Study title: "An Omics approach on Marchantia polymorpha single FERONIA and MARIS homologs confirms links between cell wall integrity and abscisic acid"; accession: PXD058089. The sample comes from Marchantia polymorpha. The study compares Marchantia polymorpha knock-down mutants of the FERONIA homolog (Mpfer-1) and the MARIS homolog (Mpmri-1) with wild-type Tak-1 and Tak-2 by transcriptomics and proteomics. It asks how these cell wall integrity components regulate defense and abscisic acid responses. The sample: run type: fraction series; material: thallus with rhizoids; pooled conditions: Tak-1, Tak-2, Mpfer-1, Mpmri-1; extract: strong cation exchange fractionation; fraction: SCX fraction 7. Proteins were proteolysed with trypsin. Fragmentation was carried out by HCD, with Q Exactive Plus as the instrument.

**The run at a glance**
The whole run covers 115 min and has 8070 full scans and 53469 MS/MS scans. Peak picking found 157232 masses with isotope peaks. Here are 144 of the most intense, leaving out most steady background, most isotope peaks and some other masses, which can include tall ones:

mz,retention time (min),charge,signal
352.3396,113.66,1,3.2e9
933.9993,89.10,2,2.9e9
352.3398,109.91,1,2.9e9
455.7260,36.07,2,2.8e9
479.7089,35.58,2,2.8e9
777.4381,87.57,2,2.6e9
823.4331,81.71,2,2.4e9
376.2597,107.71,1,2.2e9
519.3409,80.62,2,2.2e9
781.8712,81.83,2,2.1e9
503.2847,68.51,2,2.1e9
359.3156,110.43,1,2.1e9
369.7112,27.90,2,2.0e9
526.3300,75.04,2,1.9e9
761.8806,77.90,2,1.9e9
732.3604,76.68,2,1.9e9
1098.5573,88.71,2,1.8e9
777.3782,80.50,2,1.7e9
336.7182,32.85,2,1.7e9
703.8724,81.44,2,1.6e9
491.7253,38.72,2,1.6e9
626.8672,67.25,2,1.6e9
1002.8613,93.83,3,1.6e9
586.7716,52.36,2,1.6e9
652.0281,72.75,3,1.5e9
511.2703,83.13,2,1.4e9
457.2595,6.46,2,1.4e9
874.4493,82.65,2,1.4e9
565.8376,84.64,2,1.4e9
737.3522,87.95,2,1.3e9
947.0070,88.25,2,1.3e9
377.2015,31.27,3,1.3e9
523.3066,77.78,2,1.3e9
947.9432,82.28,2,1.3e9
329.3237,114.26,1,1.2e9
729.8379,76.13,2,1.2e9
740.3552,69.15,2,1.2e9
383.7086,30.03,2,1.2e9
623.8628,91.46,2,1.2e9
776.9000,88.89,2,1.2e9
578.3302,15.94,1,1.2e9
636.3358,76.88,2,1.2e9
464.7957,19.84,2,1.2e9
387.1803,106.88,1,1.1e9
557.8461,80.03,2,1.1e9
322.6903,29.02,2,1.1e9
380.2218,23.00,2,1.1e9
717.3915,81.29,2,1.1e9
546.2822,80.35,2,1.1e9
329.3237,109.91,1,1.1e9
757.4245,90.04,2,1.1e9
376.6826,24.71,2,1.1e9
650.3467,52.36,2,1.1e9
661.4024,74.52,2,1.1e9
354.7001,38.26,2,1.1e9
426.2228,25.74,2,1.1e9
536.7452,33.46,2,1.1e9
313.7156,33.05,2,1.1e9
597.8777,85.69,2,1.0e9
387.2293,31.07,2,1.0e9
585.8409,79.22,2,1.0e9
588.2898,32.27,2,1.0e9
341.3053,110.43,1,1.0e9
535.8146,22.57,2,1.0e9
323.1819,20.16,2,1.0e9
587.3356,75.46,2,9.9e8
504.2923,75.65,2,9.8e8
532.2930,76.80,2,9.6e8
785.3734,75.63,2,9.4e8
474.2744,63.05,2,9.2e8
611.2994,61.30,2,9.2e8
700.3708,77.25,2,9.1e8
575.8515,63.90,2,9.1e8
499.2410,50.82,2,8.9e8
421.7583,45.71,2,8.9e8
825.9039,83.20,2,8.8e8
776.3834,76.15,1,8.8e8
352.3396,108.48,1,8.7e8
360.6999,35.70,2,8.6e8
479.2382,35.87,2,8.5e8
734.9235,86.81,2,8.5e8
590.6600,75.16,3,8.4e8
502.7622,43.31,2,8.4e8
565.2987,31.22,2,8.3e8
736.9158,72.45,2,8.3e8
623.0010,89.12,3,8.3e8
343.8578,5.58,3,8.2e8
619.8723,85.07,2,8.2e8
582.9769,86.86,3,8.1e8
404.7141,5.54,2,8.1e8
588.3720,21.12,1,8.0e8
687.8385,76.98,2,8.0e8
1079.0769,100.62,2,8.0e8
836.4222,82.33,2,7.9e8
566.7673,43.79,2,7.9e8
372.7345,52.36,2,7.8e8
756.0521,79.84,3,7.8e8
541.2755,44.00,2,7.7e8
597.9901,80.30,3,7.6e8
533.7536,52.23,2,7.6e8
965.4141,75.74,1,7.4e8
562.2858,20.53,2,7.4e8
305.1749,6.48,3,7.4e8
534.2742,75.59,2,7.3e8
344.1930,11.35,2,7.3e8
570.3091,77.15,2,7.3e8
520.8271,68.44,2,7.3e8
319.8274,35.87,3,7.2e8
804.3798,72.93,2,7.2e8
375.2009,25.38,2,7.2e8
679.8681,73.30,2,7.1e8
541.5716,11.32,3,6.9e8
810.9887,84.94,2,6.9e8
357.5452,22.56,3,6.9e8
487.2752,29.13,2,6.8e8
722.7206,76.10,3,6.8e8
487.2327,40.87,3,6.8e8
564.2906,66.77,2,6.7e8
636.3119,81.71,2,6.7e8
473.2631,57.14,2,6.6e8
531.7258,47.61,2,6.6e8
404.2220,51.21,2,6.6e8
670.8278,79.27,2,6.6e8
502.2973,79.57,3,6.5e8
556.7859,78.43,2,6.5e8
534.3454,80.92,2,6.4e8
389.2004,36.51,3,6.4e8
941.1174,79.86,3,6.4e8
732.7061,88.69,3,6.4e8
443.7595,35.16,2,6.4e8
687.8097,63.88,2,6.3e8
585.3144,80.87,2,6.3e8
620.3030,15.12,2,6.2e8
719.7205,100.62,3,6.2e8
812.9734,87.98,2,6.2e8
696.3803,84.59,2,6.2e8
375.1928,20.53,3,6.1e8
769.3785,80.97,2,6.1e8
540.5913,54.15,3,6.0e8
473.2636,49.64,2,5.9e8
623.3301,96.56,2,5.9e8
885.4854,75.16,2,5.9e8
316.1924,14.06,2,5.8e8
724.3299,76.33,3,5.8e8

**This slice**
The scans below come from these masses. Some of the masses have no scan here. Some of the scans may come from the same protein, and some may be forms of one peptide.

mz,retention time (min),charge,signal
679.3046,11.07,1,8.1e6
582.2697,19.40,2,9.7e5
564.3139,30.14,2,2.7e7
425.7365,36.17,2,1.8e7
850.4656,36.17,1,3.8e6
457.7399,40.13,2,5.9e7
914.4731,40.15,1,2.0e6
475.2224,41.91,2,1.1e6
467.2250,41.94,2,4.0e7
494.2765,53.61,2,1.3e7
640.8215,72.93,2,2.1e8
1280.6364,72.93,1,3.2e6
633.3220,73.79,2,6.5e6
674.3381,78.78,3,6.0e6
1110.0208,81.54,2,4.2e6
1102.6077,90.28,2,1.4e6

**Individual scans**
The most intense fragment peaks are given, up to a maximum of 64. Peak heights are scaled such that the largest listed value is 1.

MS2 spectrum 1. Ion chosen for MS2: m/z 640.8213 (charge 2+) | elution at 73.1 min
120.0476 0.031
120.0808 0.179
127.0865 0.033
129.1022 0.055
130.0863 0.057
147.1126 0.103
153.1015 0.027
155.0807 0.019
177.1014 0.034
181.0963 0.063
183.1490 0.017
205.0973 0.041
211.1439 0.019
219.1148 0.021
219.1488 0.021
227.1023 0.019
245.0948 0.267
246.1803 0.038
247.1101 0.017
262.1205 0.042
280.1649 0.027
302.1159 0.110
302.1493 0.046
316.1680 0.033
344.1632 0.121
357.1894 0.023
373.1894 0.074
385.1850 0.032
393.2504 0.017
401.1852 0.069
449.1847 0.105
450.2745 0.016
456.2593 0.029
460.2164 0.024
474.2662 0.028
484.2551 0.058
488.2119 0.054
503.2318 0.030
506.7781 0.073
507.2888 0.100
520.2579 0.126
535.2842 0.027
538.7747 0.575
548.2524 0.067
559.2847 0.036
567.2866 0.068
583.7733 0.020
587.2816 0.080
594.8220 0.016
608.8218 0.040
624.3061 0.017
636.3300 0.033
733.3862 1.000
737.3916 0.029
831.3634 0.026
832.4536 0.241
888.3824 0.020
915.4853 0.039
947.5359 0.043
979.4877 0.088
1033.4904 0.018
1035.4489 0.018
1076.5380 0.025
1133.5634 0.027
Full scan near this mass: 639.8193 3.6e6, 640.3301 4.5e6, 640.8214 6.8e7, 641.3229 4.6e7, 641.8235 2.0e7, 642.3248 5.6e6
Fragment assignments:
mz,ion
120.08,imm F
127.09,internal-GP-CO
129.10,y1-H2O
130.09,y1-NH3
147.11,y1
155.08,internal-GP
177.10,a2
205.10,b2
219.11,internal-M[+15.9949]V-CO
227.10,internal-PE
245.09,internal-PM[+15.9949]
246.18,y2
247.11,internal-M[+15.9949]V
262.12,internal-GGF
302.12,internal-GPM[+15.9949]
302.15,b3
344.16,internal-PM[+15.9949]V
385.19,b4-CH4SO
393.25,y3
401.19,internal-GPM[+15.9949]V
449.18,b4
450.27,y4
484.26,b5-CH4SO
488.21,internal-PEGGF
506.78,y10-CH4SO²⁺
507.29,y5
520.26,a5
535.28,y11-CH4SO²⁺
538.77,y10²⁺
548.25,b5
567.29,y11²⁺
587.28,internal-PEGGFV
608.82,prec-CH4SO²⁺
636.33,y6
733.39,y7
831.36,b8
832.45,y8
888.38,b9
915.49,y9-CH4SO
979.49,y9
1035.45,b10
1076.54,y10
1133.56,y11
Top candidate: FGPM[+15.9949]VPEGGFVK
Certainty: 99%
Runners-up: none in contention

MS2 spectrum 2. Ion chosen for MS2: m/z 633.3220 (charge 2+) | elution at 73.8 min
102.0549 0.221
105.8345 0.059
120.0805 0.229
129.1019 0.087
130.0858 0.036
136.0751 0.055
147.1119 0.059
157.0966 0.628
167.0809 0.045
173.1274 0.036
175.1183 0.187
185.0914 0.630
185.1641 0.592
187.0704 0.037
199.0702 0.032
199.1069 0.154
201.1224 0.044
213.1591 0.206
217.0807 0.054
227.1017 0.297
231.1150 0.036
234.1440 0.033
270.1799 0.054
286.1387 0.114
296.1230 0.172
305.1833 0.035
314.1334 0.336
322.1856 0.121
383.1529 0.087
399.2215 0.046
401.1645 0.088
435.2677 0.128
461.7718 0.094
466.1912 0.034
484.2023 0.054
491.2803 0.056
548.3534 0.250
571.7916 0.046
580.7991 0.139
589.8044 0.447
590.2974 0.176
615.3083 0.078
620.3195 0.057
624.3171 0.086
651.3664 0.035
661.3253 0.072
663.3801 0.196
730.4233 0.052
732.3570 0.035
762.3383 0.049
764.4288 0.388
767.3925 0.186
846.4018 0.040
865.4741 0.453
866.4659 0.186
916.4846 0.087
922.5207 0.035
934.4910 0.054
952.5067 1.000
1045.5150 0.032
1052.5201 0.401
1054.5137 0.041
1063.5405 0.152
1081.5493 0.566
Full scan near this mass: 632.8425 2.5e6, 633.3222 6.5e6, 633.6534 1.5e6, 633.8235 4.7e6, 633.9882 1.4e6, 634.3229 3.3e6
Fragment assignments:
mz,ion
102.05,imm E
120.08,imm F
157.10,a2
167.08,b2-H2O
175.12,y1
185.09,b2
199.07,internal-ES-H2O
199.11,internal-PE-CO
217.08,internal-ES
227.10,internal-PE
286.14,a3
296.12,b3-H2O
314.13,b3
322.19,y2
383.15,b4-H2O
401.16,b4
435.27,y3
484.20,b5-H2O
548.35,y4
580.80,y10-H2O²⁺
589.80,y10²⁺
624.32,prec-H2O²⁺
663.38,y5
764.43,y6
865.47,y7
934.49,y8-H2O
952.51,y8
1063.54,y9-H2O
1081.55,y9
Top candidate: SPESTTDLLFR
Certainty: 99%
Runners-up: none in contention

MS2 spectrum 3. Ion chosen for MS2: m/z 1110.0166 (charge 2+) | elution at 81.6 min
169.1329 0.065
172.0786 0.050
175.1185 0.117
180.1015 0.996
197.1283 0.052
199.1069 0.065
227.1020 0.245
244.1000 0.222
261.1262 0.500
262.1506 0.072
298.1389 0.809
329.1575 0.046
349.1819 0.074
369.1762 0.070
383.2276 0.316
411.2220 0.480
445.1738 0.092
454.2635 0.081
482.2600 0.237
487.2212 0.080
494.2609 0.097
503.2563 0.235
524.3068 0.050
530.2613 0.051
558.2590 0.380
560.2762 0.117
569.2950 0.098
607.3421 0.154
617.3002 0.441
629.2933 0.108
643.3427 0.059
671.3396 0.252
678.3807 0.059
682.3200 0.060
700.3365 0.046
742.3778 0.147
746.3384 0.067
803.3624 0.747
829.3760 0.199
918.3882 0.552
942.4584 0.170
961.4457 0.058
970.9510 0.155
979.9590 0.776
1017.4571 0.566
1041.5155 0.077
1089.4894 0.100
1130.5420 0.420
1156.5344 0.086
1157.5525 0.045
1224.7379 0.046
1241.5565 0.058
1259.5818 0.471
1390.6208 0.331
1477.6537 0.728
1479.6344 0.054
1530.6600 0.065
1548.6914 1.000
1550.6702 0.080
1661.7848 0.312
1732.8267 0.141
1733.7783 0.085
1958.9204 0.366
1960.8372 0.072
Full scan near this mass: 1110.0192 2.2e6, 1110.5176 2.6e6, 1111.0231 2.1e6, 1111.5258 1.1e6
Fragment assignments:
mz,ion
175.12,y1
197.13,b2-CH4SO
199.11,internal-PE-CO
227.10,internal-PE
261.13,b2
262.15,y2
298.14,internal-PEA
349.18,y3
411.22,internal-PEAI
445.17,internal-M[+15.9949]PEA
482.26,internal-PEAIA
487.22,b4
494.26,b5-CH4SO
503.26,y5
530.26,a5
558.26,b5
560.28,y6
569.30,internal-PEAIAS
607.34,b6-CH4SO
617.30,y7
643.34,a6
671.34,b6
678.38,b7-CH4SO
742.38,b7
746.34,y8
803.36,y9
918.39,y10
970.95,y20-H2O²⁺
979.96,y20²⁺
1017.46,y11
1089.49,b10
1130.54,y12
1259.58,y13
1390.62,y14
1477.65,y15
1548.69,y16
1661.78,y17
1732.83,y18
1958.92,y20
Top candidate: LM[+15.9949]PEAIASMEIVDGEGGPGSSR
Certainty: 99%
Runners-up: none in contention

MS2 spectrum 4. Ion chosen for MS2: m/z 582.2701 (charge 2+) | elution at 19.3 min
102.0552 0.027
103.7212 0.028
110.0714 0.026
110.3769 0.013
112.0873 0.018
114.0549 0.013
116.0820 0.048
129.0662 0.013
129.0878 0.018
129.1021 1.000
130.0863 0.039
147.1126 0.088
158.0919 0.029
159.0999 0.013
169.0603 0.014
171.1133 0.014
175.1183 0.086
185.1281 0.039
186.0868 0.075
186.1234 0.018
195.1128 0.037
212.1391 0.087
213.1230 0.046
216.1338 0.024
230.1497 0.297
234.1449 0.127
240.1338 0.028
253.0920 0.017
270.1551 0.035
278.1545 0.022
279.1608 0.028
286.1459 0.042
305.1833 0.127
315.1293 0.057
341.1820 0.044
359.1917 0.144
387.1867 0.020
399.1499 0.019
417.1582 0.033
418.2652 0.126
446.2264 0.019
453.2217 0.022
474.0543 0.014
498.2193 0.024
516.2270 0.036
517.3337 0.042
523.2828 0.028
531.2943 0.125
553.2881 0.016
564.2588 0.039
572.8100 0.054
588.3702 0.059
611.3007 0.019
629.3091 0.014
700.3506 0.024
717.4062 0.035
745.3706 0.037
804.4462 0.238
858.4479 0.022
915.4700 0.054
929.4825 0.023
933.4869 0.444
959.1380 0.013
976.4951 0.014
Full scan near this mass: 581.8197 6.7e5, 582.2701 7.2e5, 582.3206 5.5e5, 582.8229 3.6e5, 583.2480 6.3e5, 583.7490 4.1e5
Fragment assignments: none made
Top candidate: no confident match
Several fragments fit a peptide of similar m/z: TKESEAVLASK/2 at m/z 581.82, with y1 147.11, b2 230.15, y2 234.14, y3 305.18, b3 359.19, y4 418.27, b4 446.23, y5 517.33, y6 588.37, b7 745.37, y8 804.45, y9 933.49

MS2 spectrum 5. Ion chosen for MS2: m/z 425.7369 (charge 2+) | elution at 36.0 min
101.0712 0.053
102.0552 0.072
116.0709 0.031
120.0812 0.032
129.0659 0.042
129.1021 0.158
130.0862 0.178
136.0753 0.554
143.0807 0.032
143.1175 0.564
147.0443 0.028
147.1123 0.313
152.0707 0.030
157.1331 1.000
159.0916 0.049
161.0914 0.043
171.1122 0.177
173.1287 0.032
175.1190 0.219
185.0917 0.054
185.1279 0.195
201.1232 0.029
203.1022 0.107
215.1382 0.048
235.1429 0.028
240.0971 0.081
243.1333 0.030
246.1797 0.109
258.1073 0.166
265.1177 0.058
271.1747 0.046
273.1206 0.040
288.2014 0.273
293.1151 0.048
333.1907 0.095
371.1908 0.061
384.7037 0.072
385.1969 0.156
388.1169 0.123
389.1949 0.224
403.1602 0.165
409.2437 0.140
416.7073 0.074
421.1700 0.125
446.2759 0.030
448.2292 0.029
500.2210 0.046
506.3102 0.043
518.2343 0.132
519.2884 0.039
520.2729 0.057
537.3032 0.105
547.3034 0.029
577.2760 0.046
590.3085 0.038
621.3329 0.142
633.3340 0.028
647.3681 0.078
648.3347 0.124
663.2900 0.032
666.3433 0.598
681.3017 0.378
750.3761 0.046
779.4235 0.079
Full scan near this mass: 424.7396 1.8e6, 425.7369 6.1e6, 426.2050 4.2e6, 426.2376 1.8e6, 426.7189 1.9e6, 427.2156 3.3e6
Fragment assignments:
mz,ion
101.07,imm Q
102.06,imm E
129.10,y1-H2O
130.09,y1-NH3
136.08,imm Y
147.11,y1
157.13,a2
185.13,b2
215.14,internal-LE-CO
240.10,internal-EQ-H2O
243.13,internal-LE
246.18,y2
258.11,internal-EQ
371.19,internal-LEQ
403.16,internal-EQY-H2O
409.24,y3
421.17,internal-EQY
519.29,y4-H2O
520.27,y4-NH3
537.30,y4
648.33,y5-H2O
666.34,y5
779.42,y6
Top candidate: ALEQYVK
Certainty: 99%
Runners-up: none in contention

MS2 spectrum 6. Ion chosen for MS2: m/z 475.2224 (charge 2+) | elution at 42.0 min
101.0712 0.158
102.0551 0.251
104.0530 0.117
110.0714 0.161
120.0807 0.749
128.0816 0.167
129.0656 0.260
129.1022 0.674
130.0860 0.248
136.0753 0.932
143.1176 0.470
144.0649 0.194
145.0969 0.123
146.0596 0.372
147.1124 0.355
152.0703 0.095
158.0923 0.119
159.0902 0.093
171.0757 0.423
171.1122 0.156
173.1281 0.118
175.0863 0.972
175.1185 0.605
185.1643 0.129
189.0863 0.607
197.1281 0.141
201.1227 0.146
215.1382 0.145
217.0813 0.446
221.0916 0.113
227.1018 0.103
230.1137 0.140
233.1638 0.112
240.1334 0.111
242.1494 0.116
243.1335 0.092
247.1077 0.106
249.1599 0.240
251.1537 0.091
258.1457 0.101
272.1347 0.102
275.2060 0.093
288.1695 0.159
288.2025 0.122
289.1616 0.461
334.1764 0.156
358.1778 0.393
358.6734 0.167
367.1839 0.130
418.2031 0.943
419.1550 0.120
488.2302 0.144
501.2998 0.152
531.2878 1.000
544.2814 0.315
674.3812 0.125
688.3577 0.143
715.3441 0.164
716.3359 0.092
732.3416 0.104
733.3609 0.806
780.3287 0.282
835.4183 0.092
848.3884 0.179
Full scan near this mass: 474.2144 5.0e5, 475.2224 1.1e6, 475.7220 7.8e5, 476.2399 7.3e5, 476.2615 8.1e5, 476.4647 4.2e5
Fragment assignments:
mz,ion
102.06,imm E
158.09,y1-NH3
159.09,imm W
175.12,y1
189.09,a2
217.08,b2
272.13,y2-NH3
289.16,y2
358.18,y5-H2O²⁺
358.67,y5-NH3²⁺
367.18,y5²⁺
418.20,y3
419.16,b3
531.29,y4
715.34,y5-H2O
716.34,y5-NH3
733.36,y5
848.39,y6
Top candidate: TDW[+15.9949]IENR
Certainty: 90%
Runners-up: none in contention

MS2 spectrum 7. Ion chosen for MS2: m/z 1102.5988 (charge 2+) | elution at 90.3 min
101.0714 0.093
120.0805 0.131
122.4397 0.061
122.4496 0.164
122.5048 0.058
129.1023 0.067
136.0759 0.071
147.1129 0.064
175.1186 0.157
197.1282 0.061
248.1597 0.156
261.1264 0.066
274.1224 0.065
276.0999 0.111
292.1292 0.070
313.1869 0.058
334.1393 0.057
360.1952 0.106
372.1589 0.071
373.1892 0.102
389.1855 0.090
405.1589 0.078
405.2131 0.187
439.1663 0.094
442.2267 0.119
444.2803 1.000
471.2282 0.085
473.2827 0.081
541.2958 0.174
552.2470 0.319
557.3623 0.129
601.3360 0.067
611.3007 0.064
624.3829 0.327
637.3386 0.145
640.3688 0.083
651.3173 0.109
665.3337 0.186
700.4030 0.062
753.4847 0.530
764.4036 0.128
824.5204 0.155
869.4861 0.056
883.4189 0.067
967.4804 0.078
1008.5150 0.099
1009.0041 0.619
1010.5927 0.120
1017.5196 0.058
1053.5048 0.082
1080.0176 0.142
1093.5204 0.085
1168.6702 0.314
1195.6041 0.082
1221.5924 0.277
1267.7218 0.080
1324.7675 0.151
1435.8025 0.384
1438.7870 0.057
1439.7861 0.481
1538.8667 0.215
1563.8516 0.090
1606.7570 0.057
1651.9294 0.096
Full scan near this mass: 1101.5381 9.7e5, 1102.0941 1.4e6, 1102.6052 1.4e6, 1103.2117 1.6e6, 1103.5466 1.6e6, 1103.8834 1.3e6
Fragment assignments:
mz,ion
101.07,imm Q
129.10,y1-H2O
136.08,imm Y
147.11,y1
197.13,internal-PV
248.16,y2
261.13,internal-M[+15.9949]L
276.10,internal-QM[+15.9949]
292.13,internal-YQ
360.20,internal-M[+15.9949]LV
389.19,internal-QM[+15.9949]L
405.21,b3
439.17,internal-YQM[+15.9949]
444.28,y4
552.25,b4
557.36,y5
601.34,b5-CH4SO
637.34,a5
665.33,b5
700.40,b6-CH4SO
753.48,y7
764.40,b6
824.52,y8
1010.59,y9
1017.52,b9-H2O
1168.67,y11
1267.72,y12
1324.77,y13
1439.79,y14
1538.87,y15
1651.93,y16
Top candidate: IYQM[+15.9949]LVN[+0.9840]GVGTWAPVLPVTK via the M+1 peak
Certainty: 90%
Runners-up: none in contention

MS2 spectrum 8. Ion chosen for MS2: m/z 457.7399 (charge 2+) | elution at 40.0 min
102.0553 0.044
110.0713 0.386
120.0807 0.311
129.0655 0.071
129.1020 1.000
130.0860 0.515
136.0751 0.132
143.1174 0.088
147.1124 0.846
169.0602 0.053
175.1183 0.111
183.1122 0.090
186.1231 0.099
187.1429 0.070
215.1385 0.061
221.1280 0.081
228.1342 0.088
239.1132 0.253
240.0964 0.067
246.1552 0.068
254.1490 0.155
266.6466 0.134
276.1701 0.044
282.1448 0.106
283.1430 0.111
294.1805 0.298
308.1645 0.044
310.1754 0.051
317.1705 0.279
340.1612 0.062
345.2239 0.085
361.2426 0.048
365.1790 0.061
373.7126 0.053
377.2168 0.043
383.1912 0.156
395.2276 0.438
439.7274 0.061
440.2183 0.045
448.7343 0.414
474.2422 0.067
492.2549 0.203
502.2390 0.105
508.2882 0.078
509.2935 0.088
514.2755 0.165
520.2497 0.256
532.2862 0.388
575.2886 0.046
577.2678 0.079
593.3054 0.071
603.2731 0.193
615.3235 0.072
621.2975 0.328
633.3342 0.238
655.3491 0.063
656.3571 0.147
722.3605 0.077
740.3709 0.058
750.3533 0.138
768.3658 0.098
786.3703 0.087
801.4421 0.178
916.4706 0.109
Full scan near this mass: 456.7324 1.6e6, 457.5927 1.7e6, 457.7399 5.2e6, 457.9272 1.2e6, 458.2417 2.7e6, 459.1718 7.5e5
Fragment assignments:
mz,ion
110.07,imm H
120.08,imm F
129.10,y1-H2O
130.09,y1-NH3
147.11,y1
169.06,b2
187.14,internal-LT-CO
215.14,internal-LT
239.11,internal-TH
254.15,a3
266.65,y4²⁺
276.17,y2-H2O
282.14,b3
294.18,y2
308.16,y5-H2O²⁺
317.17,y5²⁺
340.16,internal-THT
365.18,b4-H2O
373.71,y6²⁺
377.22,y3-H2O
383.19,b4
395.23,y3
448.73,prec-H2O²⁺
492.25,a5
502.24,b5-H2O
514.28,y4-H2O
520.25,b5
532.29,y4
593.31,a6
615.32,y5-H2O
621.30,b6
633.33,y5
740.37,a7
750.35,b7-H2O
768.37,b7
Top candidate: [-17.0265]-QGLTHTFK
Certainty: 99%
Runners-up: none in contention

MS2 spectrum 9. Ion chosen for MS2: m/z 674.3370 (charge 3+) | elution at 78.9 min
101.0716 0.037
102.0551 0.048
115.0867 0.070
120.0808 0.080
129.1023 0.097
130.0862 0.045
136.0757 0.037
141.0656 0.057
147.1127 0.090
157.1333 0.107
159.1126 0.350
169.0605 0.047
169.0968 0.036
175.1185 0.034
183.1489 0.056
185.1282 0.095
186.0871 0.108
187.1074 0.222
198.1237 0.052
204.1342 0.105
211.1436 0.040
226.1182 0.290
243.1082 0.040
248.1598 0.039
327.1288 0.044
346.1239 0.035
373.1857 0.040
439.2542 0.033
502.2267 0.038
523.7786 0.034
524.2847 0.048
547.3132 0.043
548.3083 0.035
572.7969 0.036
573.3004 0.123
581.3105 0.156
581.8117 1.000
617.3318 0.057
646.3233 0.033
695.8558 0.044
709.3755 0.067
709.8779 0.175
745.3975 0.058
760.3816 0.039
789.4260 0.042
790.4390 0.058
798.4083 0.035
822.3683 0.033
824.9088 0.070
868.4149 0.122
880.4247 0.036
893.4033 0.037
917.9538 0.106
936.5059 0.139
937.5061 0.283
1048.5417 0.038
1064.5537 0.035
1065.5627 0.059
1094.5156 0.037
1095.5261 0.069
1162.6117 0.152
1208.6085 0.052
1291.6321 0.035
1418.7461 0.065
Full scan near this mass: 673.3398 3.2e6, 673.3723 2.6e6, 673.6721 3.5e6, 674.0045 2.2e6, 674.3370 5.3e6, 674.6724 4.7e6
Fragment assignments:
mz,ion
101.07,imm Q
102.06,imm E
120.08,imm F
129.10,y1-H2O
130.09,y1-NH3
147.11,y1
157.13,internal-LA-CO
159.11,a2
169.10,b2-H2O
185.13,internal-LA
187.11,b2
248.16,y2
346.12,internal-SEE
572.80,y11-H2O²⁺
573.30,y11-NH3²⁺
581.31,y5-H2O
581.81,y11²⁺
646.32,y12²⁺
695.86,y13²⁺
709.38,y6-H2O
760.38,y14²⁺
798.41,y7
824.91,y15²⁺
868.41,y16²⁺
917.95,y17²⁺
1048.54,y9
1162.61,y11
1291.63,y12
Top candidate: SVVSEEVEGGHLAQFGFTK
Certainty: 99%
Runners-up: none in contention

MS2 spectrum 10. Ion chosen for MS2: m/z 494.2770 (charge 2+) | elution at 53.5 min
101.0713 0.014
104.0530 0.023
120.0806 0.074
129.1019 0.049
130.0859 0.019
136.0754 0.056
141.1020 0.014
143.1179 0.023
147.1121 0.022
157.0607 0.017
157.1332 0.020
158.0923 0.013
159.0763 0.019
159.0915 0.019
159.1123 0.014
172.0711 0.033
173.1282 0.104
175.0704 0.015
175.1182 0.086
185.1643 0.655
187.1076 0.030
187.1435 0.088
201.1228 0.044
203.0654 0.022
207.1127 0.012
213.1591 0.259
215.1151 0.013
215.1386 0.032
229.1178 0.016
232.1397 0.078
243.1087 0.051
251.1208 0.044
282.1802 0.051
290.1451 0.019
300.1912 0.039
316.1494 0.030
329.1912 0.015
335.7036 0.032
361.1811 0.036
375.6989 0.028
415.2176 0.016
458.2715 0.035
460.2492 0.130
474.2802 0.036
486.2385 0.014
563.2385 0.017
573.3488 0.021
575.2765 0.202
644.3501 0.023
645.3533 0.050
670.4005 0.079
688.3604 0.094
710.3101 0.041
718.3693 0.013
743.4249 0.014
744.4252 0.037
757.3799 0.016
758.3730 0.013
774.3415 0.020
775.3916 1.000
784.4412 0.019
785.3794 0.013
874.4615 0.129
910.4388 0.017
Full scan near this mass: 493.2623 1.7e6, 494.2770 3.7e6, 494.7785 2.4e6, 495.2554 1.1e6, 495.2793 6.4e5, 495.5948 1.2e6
Fragment assignments:
mz,ion
158.09,y1-NH3
159.11,internal-VS-CO
173.13,internal-SL-CO
175.12,y1
185.16,a2
187.11,internal-VS
201.12,internal-SL
213.16,b2
215.12,y2-NH3
229.12,internal-LD
232.14,y2
282.18,b3-H2O
300.19,b3
316.15,internal-SLD
361.18,y3
415.22,internal-VSLD
460.25,y4
575.28,y5
688.36,y6
757.38,y7-H2O
775.39,y7
874.46,y8
Top candidate: IVSLDVEGR
Certainty: 99%
Runners-up: none in contention
Another precursor seems to contribute: SDNPVIWR/2 at m/z 493.76, with b2 203.07, y3 474.28, y4 573.35, y5 670.40, y6 784.44

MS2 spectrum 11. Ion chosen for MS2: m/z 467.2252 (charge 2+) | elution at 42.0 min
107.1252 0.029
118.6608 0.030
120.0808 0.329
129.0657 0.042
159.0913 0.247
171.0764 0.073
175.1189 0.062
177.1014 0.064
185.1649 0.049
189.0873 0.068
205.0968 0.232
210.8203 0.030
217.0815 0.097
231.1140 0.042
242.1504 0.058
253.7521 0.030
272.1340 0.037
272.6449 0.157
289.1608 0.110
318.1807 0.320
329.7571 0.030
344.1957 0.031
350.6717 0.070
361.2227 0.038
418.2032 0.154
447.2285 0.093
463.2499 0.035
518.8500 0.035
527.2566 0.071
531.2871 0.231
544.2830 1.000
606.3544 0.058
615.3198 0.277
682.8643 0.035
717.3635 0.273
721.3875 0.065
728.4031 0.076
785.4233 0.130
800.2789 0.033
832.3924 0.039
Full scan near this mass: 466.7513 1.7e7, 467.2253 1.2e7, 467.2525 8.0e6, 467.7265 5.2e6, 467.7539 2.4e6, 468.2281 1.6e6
Relative to scan 6, this peptide measures about 15.99 Da lighter. Shared peaks include scan 6's b2, y1, y2, y3 and y4. Shifted by that mass: scan 6's y5 to 717.36, y6 to 832.39.
Fragment assignments:
mz,ion
159.09,imm W
175.12,y1
189.09,a2
217.08,b2
272.13,y2-NH3
289.16,y2
350.67,y5-NH3²⁺
418.20,y3
531.29,y4
717.36,y5
832.39,y6
Top candidate: TDWIENR
Certainty: 99%
Runners-up: none in contention
Another precursor seems to contribute: FGLAPSANR/2 at m/z 466.75, with b2 205.10, b3 318.18, y4 447.23, y5 544.28, y6 615.32, y7 728.40, y8 785.42

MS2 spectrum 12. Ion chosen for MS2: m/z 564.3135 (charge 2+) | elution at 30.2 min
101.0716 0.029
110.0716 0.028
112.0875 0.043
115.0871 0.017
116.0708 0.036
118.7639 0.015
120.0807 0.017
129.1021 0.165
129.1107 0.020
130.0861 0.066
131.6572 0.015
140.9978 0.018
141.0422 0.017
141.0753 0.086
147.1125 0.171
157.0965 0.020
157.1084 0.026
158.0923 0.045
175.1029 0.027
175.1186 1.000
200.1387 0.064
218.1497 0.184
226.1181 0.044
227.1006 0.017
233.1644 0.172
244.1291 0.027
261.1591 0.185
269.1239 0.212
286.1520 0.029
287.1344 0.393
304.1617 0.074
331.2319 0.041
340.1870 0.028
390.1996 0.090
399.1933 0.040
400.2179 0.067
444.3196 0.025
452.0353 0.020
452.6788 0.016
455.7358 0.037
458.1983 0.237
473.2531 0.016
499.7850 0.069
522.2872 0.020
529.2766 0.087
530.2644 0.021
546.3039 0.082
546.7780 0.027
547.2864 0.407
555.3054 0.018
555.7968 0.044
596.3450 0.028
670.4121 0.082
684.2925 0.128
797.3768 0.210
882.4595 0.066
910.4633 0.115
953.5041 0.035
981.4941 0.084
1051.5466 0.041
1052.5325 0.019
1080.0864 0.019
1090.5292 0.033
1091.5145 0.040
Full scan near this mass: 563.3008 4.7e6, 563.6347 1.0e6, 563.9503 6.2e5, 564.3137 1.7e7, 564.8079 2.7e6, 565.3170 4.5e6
Fragment assignments:
mz,ion
120.08,imm F
129.10,y1-H2O
130.09,y1-NH3
147.11,y1
200.14,y2-H2O
218.15,y2
331.23,y3
444.32,y4
499.79,y8²⁺
555.31,prec-H2O²⁺
555.80,prec-NH3²⁺
684.29,b5
797.38,b6
910.46,b7
953.50,a8
981.49,b8
Top candidate: EFM[+15.9949]LFILAK
Certainty: 35%
Runners-up: none in contention

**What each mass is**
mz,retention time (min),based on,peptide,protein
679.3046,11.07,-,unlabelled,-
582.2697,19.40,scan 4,unlabelled,-
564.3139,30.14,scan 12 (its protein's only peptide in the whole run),EFM[+15.9949]LFILAK (only a guess),"PNPLA domain-containing protein (A0A176W353), if the peptide is right (rests on one peptide)"
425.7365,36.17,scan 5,ALEQYVK,Bet v I/Major latex protein domain-containing protein (A0A176VUB5)
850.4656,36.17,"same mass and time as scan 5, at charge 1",ALEQYVK,Bet v I/Major latex protein domain-containing protein (A0A176VUB5)
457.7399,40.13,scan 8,[-17.0265]-QGLTHTFK,Bet v I/Major latex protein domain-containing protein (A0A176VUB5)
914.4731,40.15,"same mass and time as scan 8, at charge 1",[-17.0265]-QGLTHTFK,Bet v I/Major latex protein domain-containing protein (A0A176VUB5)
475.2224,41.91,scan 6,TDW[+15.9949]IENR,arginine--tRNA ligase (A0A176W4C6)
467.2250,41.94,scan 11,TDWIENR,arginine--tRNA ligase (A0A176W4C6)
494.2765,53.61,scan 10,IVSLDVEGR,Bet v I/Major latex protein domain-containing protein (A0A176VUB5)
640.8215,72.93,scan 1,FGPM[+15.9949]VPEGGFVK,Bet v I/Major latex protein domain-containing protein (A0A176VUB5)
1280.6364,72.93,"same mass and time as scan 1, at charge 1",FGPM[+15.9949]VPEGGFVK,Bet v I/Major latex protein domain-containing protein (A0A176VUB5)
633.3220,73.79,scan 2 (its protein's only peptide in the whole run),SPESTTDLLFR,RRM Nup35-type domain-containing protein (A0A176VRB3) (rests on one peptide)
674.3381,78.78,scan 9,SVVSEEVEGGHLAQFGFTK,Bet v I/Major latex protein domain-containing protein (A0A176VUB5)
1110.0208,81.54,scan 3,LM[+15.9949]PEAIASMEIVDGEGGPGSSR,Bet v I/Major latex protein domain-containing protein (A0A176VUB5)
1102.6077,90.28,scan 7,IYQM[+15.9949]LVN[+0.9840]GVGTWAPVLPVTK via the M+1 peak,arginine--tRNA ligase (A0A176W4C6)

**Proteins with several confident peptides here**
- Scans 1, 3, 5, 8, 9 and 10: 6 peptides of Bet v I/Major latex protein domain-containing protein (AXG93_4776s1190, A0A176VUB5). These scans cover residues 31-52, 56-67, 70-97 and 137-151 of its 154 residues.
- Scans 6, 7 and 11: 2 peptides of arginine--tRNA ligase (AXG93_3459s1170, A0A176W4C6). These scans cover residues 195-221 of its 680 residues.